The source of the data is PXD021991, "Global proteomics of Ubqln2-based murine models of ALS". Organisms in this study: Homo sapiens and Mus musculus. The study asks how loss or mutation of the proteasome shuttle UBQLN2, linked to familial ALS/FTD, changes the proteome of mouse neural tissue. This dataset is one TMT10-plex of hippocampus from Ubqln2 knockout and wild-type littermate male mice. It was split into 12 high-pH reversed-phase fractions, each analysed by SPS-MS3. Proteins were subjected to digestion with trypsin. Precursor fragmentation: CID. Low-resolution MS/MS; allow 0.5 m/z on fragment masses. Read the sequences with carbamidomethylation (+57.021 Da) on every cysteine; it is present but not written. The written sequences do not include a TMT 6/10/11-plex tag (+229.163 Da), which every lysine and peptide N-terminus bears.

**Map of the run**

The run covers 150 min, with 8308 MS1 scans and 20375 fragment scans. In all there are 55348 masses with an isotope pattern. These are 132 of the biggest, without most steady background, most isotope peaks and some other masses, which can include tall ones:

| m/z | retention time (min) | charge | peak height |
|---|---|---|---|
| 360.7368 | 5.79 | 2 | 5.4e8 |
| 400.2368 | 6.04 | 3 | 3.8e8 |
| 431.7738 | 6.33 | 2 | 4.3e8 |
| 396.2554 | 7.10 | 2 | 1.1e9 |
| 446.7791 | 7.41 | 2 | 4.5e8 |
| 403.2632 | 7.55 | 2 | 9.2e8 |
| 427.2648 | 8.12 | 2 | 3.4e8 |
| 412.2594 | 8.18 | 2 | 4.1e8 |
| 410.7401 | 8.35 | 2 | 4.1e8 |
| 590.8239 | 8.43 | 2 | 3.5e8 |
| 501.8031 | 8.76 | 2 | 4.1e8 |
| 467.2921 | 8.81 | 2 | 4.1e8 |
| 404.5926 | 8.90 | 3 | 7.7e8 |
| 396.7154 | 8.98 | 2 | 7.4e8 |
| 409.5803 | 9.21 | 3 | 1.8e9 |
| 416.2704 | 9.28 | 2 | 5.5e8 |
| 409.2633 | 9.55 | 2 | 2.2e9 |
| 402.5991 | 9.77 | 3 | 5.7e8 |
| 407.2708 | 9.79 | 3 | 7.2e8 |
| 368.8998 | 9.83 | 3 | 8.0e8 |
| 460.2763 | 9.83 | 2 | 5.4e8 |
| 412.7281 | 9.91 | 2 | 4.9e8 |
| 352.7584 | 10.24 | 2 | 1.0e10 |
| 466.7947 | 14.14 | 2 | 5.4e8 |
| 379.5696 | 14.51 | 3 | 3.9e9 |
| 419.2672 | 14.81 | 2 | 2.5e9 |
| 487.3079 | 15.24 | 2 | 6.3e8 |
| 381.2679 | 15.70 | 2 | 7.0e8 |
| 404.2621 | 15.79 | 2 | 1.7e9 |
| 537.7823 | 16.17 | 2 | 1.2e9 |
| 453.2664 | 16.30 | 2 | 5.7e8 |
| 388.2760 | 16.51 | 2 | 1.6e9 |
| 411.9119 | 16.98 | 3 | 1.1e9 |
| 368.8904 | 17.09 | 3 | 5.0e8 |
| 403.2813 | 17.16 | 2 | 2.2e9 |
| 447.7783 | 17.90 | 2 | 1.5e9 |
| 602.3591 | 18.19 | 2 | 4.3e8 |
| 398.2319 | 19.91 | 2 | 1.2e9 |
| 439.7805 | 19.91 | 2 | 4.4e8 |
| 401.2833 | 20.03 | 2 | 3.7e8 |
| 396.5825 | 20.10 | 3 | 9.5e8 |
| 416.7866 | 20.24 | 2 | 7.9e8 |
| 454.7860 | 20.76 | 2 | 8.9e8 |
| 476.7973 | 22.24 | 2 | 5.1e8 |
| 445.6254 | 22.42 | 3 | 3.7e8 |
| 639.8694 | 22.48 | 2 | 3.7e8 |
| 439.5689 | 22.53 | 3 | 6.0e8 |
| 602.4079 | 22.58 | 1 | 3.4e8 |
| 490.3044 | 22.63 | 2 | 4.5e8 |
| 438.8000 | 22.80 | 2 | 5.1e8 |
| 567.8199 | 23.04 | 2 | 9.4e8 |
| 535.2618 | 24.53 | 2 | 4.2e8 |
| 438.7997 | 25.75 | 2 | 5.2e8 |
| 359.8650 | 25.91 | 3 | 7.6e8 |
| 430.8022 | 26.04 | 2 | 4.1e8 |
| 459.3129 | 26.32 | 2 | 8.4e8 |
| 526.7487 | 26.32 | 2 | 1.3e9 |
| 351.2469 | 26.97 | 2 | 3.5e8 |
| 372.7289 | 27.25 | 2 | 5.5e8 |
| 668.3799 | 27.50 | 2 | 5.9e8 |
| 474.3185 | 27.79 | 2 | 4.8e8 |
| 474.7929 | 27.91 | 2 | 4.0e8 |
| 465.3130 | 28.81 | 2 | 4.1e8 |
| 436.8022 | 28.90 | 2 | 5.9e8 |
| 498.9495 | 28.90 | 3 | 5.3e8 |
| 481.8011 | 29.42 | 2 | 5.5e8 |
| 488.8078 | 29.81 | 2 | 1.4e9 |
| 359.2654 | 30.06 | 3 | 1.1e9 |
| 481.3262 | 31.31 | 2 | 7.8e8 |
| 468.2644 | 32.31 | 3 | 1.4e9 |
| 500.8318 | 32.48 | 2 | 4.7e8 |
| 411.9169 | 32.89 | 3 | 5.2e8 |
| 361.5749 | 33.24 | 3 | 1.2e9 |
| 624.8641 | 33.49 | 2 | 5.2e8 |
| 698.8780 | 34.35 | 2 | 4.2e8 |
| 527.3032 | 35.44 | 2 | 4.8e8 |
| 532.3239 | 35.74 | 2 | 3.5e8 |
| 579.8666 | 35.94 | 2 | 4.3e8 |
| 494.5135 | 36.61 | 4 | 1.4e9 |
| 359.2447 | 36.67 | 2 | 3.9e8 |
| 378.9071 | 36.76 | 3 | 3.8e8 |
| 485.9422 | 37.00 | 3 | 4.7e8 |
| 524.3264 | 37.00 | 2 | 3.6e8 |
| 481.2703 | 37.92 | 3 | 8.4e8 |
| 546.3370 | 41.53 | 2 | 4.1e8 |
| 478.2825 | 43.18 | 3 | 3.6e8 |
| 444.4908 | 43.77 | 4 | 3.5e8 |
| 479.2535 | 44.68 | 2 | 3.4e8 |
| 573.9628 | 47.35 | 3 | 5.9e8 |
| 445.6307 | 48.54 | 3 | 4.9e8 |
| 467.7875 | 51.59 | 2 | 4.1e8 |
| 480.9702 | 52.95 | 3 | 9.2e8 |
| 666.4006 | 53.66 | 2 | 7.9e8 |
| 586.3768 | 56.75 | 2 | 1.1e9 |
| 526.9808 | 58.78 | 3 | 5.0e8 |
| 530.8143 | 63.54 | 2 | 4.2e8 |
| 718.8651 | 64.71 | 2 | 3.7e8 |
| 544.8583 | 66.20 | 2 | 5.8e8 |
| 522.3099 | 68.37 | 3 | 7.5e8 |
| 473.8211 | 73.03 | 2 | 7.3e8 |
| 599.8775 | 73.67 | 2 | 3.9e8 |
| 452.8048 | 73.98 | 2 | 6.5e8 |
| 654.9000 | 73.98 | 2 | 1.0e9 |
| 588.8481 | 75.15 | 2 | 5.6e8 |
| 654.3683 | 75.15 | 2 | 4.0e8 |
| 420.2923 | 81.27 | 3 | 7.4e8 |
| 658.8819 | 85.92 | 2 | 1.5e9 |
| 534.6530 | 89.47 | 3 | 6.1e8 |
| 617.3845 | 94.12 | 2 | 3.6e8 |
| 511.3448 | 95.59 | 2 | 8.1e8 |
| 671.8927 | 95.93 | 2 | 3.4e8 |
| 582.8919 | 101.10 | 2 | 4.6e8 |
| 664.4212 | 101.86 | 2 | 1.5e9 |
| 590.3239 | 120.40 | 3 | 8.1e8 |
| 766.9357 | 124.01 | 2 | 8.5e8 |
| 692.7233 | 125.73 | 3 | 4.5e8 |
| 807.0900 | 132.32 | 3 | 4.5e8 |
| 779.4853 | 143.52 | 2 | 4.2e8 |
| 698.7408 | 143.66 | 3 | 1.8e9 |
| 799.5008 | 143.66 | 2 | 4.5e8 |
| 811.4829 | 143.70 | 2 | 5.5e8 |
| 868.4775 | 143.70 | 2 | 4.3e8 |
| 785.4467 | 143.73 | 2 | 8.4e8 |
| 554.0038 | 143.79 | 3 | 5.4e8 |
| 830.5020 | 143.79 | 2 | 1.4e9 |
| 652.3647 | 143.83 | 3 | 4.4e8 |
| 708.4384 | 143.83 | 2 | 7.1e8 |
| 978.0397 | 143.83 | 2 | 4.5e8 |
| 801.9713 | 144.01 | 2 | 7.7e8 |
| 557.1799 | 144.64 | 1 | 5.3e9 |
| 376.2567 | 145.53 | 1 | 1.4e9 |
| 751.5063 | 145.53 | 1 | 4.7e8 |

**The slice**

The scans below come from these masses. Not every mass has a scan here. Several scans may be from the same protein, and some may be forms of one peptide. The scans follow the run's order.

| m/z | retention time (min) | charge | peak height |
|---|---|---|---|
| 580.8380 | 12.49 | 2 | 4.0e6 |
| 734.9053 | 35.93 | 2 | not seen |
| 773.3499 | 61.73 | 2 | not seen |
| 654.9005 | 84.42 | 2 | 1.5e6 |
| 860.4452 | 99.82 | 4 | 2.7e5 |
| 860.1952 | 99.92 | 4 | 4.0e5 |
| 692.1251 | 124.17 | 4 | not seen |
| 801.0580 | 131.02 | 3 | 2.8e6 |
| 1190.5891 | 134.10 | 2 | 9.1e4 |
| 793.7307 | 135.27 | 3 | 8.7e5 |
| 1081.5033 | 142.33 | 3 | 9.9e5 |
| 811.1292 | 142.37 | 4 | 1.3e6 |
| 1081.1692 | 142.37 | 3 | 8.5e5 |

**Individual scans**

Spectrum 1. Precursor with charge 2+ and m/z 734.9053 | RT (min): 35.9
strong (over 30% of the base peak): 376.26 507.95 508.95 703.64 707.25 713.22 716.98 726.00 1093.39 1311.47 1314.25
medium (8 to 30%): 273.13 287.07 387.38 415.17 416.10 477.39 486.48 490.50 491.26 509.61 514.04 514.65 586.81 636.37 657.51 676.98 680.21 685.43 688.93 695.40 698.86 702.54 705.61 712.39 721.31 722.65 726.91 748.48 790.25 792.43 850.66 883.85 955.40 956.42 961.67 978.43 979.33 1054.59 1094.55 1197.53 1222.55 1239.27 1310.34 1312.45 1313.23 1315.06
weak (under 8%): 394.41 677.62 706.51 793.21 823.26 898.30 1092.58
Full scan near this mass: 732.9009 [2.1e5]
Matched peaks: 376.26 y1 +K, 491.26 y2 +D, 721.31 y4 +TE, 792.43 y5 +A, 955.40 y6 +Y, 1054.59 y7 +V, 287.07 b1 +G, 415.17 b2 +Q, 748.48 b5 +VYA, 978.43 b7 +TE, 1093.39 b8 +D, 726.00 parent-H2O^2+, 979.33 b7 M+1, 1094.55 b8 M+1
Rank 1: GQVYATEDK
Probability correct: 0.99
Not ruled out: none close

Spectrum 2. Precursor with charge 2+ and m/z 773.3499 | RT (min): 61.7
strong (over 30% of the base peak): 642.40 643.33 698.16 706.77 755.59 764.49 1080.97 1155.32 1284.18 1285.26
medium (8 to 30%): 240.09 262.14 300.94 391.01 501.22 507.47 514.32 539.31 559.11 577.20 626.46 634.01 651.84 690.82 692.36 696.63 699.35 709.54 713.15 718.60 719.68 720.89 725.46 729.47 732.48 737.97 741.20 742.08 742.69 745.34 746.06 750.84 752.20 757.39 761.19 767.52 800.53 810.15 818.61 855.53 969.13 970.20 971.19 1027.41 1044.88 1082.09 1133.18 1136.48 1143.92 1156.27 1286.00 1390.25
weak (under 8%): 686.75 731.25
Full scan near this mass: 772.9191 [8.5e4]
Matched peaks: 262.14 y2 +QD, 391.01 y3 +E, 690.82 y6 +DGQ, 969.13 y8 +DY, 300.94 b1 +A, 577.20 b3 +LY, 692.36 b4 +D, 970.20 b6 +YD, 1027.41 b7 +G, 1155.32 b8 +Q, 1284.18 b9 +E, 559.11 b3-H2O, 764.49 parent-H2O^2+, 971.19 b6 M+1, 1156.27 b8 M+1, 1285.26 b9 M+1
Rank 1: ALYDYDGQEQD
Probability correct: 0.99
Not ruled out: none close

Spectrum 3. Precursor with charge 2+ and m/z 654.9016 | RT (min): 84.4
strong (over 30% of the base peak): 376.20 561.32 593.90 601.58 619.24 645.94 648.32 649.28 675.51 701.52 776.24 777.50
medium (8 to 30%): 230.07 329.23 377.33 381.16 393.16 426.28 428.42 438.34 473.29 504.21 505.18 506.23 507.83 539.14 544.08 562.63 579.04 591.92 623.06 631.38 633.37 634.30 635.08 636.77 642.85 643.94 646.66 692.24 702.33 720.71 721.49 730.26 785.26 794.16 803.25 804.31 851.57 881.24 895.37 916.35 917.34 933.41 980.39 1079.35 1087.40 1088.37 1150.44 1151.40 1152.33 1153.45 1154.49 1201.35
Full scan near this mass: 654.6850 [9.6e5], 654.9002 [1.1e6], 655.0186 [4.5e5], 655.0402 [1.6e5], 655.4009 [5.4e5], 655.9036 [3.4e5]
Matched peaks: 376.20 y1 +K, 505.18 y2 +E, 675.51 y4 +GL, 393.16 b1 +Y, 506.23 b2 +L, 634.30 b3 +Q, 933.41 b6 +GLE, 916.35 b6-NH3 or y6, 645.94 parent-H2O^2+, 377.33 y1 M+1
Rank 1: YLQGLEK
Probability correct: 0.75
Not ruled out: YIQGLEK, 0.15

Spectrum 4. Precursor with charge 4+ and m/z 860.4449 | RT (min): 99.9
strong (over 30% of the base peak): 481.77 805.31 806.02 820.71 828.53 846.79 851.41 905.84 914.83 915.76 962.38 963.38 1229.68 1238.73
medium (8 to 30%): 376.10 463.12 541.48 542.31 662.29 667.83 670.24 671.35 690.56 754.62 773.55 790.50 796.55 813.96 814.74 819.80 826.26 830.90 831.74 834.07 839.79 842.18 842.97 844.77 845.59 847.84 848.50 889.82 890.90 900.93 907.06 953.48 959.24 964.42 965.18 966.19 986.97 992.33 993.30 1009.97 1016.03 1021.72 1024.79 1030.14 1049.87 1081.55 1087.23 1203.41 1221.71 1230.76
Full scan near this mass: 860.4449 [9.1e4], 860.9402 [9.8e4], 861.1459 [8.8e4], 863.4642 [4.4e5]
Matched peaks: 376.10 y1 +K, 463.12 y2 +S, 962.38 y7, 481.77 y7^2+, 830.90 y14^2+, 914.83 y16^2+ +PA, 542.31 b3 +AQL, 670.24 b4 +Q, 1081.55 b9, 805.31 b15^2+, 1238.73 b24^2+, 1229.68 b24-H2O^2+, 963.38 y7 M+1
Rank 1: AQLQPGSVAGQGGQTPAPLQSDSAPEDGTSK at M+1
Probability correct: 0.90
Not ruled out: none close

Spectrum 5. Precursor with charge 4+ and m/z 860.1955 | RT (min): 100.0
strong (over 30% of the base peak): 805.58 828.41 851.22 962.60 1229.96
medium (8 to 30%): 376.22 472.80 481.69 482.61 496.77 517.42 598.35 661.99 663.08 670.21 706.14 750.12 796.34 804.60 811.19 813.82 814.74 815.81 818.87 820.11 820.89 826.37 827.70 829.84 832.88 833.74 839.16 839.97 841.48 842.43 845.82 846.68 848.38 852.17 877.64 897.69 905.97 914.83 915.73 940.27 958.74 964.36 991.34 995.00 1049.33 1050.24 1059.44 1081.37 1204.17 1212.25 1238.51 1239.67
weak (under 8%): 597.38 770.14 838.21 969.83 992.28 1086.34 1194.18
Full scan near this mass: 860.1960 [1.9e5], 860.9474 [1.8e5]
Matched peaks: 376.22 y1 +K, 962.60 y7, 517.42 y8^2+ +A, 661.99 y11^2+ +SDS, 914.83 y16^2+, 1086.34 y20^2+, 670.21 b4, 805.58 b15^2+, 848.38 y6-NH3, 1194.18 b23-H2O^2+, 1229.96 b24-H2O^2+
Rank 1: AQLQPGSVAGQGGQTPAPLQSDSAPEDGTSK
Probability correct: 0.90
Not ruled out: none close

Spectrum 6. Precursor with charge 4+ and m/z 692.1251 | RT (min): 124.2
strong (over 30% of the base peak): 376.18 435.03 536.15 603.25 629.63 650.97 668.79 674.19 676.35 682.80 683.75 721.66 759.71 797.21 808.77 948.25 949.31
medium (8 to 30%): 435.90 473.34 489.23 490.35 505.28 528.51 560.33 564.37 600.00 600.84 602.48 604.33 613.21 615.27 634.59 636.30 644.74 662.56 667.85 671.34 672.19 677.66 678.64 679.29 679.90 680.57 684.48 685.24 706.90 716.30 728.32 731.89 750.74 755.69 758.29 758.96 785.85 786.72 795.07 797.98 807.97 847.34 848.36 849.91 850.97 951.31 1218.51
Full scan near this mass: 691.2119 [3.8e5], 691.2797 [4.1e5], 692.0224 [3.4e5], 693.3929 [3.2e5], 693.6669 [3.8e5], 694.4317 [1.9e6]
Matched peaks: no assignments
Rank 1: no confident match

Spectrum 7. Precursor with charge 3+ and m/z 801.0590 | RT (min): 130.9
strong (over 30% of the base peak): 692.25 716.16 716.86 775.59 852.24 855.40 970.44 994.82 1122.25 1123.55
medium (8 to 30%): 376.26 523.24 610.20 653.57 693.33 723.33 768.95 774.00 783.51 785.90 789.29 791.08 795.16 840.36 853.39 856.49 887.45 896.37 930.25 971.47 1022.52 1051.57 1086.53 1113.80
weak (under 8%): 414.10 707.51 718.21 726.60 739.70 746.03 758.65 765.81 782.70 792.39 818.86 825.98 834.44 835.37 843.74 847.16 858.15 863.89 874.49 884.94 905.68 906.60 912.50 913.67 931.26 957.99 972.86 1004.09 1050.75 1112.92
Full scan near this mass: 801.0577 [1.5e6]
Matched peaks: 376.26 y1 +K, 523.24 y2 +F, 610.20 y3 +S, 723.33 y4 +L, 852.24 y5 +E, 716.16 y10^2+, 774.00 y11^2+ +D, 994.82 y14^2+ +YDY, 414.10 b2 +AL, 692.25 b4 +YD, 970.44 b6 +YD, 653.57 b9^2+ +GQE(+21.98), 775.59 b11^2+ +QD, 896.37 b13^2+ +EL, 834.44 y5-H2O, 835.37 y5-NH3, 887.45 b13-H2O^2+, 855.40 b5 or y12^2+, 795.16 parent-H2O^3+, 693.33 b4 M+1, 853.39 y5 M+1, 971.47 b6 M+1
Rank 1: ALYDYDGQEQDELSFK, carrying a sodium ion in place of a proton (+21.982 Da) at an undetermined site
Probability correct: 0.90
Not ruled out: none close

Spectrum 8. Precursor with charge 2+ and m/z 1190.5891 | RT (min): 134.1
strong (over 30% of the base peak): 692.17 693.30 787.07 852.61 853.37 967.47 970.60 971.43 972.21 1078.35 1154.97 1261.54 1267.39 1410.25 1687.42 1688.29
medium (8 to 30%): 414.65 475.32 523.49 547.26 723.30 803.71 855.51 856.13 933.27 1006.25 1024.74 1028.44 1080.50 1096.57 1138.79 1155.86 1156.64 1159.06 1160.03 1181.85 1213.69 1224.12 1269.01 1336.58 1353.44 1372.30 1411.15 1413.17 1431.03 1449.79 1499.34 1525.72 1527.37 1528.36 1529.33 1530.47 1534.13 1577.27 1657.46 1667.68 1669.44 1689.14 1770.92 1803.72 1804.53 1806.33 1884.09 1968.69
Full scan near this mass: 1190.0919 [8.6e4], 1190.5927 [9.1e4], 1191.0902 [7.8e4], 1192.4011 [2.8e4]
Against scan 7, this peptide measures about 20.99 Da lighter. Recurring here: that scan's b4, b6, y2, y4 and y5.
Matched peaks: 523.49 y2 +FK, 723.30 y4 +LS, 852.61 y5 +E, 967.47 y6 +D, 1096.57 y7 +Q(+0.98), 1353.44 y9 +QE, 1525.72 y11 +DG, 1803.72 y13 +DY, 692.17 b4, 855.51 b5 +Y, 970.60 b6 +D, 1657.46 b12, 1770.92 b13 +L, 1336.58 y9-NH3, 1181.85 parent-H2O^2+, 693.30 b4 M+1, 971.43 b6 M+1, 1804.53 y13 M+1
Rank 1: ALYDYDGQEQ(+0.98)DELSFK
Probability correct: 0.95
Not ruled out: none close

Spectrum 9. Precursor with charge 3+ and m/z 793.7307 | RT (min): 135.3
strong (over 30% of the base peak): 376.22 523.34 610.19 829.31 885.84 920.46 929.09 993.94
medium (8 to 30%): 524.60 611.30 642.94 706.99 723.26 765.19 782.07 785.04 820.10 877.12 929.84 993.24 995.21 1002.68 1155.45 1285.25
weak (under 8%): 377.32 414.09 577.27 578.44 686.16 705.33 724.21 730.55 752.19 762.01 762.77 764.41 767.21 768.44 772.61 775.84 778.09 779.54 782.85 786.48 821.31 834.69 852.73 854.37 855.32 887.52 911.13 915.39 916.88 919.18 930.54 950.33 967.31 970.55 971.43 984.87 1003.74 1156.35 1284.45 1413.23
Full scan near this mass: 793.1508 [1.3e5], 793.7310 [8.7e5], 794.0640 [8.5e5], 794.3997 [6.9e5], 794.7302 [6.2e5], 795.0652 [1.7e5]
Compared with scan 8, the neutral mass is about 0.99 Da lighter. The peaks in common include scan 8's b5, b6, y2, y4 and y6.
Matched peaks: 376.22 y1 +K, 523.34 y2 +F, 610.19 y3 +S, 723.26 y4 +L, 967.31 y6 +DE, 414.09 b2 +AL, 577.27 b3 +Y, 855.32 b5 +DY, 970.55 b6 +D, 1155.45 b8 +GQ, 1284.45 b9 +E, 642.94 b9^2+, 706.99 b10^2+ +Q, 764.41 b11^2+ +D, 829.31 b12^2+ +E, 885.84 b13^2+ +L, 929.09 b14^2+ +S, 1002.68 b15^2+ +F, 820.10 b12-H2O^2+, 993.24 b15-H2O^2+, 377.32 y1 M+1, 611.30 y3 M+1, 724.21 y4 M+1, 1156.35 b8 M+1
Rank 1: ALYDYDGQEQDELSFK
Probability correct: 0.99
Not ruled out: none close

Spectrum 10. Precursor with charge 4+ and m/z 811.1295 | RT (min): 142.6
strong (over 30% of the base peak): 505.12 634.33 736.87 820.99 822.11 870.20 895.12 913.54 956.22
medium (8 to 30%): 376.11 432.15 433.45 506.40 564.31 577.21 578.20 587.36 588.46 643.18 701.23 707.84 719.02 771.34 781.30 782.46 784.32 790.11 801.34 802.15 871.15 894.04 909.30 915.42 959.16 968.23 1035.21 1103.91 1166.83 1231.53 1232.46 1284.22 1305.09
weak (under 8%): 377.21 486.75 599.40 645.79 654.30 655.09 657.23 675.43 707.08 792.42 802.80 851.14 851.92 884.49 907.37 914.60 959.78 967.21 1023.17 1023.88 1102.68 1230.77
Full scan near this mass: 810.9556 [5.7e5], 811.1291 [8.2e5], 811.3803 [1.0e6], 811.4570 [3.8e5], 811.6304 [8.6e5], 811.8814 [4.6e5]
Matched peaks: 376.11 y1 +K, 505.12 y2 +E, 634.33 y3 +E, 781.30 y4 +F, 909.30 y5 +Q, 599.40 y7^2+ +CQ, 801.34 y10^2+ +FEQ, 851.14 y11^2+ +V, 915.42 y12^2+ +Q, 432.15 b2 +TT, 657.23 b4 +PQ, 967.21 b6 +YM(+15.99), 771.34 b11^2+, 820.99 b12^2+ +V, 959.16 b14^2+ +FE, 1023.17 b15^2+ +Q, 1166.83 b17^2+ +CQ, 1231.53 b18^2+ +Q, 377.21 y1 M+1, 782.46 y4 M+1
Rank 1: TTPQYM(+15.99)EGMEQVFEQCQQFEEK
Probability correct: 0.90
Not ruled out: TTPQYMEGM(+15.99)EQVFEQCQQFEEK, 0.05

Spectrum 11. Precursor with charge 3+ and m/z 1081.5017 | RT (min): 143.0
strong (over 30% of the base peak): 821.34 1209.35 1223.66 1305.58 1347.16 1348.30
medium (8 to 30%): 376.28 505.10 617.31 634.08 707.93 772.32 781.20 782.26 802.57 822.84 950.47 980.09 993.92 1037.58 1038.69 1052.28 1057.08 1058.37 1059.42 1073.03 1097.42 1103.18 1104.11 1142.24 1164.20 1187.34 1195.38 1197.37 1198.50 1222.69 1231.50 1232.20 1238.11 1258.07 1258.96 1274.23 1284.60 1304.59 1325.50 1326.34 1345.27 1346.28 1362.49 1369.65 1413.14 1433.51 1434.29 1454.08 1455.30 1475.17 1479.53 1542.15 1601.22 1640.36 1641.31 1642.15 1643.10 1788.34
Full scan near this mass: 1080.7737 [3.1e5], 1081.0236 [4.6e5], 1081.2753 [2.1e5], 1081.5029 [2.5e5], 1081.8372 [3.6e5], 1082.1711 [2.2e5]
Matched peaks: 376.28 y1 +K, 505.10 y2 +E, 634.08 y3 +E, 781.20 y4 +F, 1197.37 y7 +CQQ, 1325.50 y8 +Q, 1640.36 b12, 821.34 b12^2+, 1103.18 b16^2+, 1304.59 b19^2+ +QQF, 1433.51 b21^2+ +EE, 1348.30 y19-H2O^2+ or y19-NH3^2+, 782.26 y4 M+1, 1326.34 y8 M+1, 1641.31 b12 M+1
Rank 1: TTPQYM(+15.99)EGMEQVFEQCQQFEEK at M+1
Probability correct: 0.80
Not ruled out: none close

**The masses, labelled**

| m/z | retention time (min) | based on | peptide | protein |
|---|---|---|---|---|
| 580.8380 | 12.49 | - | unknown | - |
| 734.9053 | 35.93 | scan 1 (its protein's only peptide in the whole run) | GQVYATEDK | Popdc1 (rests on one peptide) |
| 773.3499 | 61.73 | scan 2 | ALYDYDGQEQD | Pacsin1 |
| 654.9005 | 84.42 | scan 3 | YLQGLEK (I or L uncertain) | Cap-specific mRNA (nucleoside-2'-O-)-methyltransferase 1 (Q6A027) (or a close relative) |
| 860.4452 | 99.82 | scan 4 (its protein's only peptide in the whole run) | AQLQPGSVAGQGGQTPAPLQSDSAPEDGTSK at M+1 | Gprin2 (rests on one peptide) |
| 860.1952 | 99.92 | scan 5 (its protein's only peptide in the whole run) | AQLQPGSVAGQGGQTPAPLQSDSAPEDGTSK | Gprin2 (rests on one peptide) |
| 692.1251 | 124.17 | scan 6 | unknown | - |
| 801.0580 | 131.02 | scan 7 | ALYDYDGQEQDELSFK, carrying a sodium ion in place of a proton (+21.982 Da) at an undetermined site | Pacsin1 |
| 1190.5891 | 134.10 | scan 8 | ALYDYDGQEQ(+0.98)DELSFK | Pacsin1 |
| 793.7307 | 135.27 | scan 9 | ALYDYDGQEQDELSFK | Pacsin1 |
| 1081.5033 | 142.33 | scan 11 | TTPQYM(+15.99)EGMEQVFEQCQQFEEK at M+1 (uncertain) | Pacsin1, if the peptide is right |
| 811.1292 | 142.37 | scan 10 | TTPQYM(+15.99)EGMEQVFEQCQQFEEK (site uncertain) | Pacsin1 |
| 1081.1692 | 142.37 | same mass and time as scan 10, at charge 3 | TTPQYM(+15.99)EGMEQVFEQCQQFEEK (site uncertain) | Pacsin1 |

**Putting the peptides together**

- Scans 2, 7, 8, 9 and 10: 3 peptides of Protein kinase C and casein kinase substrate in neurons protein 1 (Pacsin1, Q61644). These scans cover residues 216-237 and 389-404 of its 441 residues. Scan 11 may belong here too.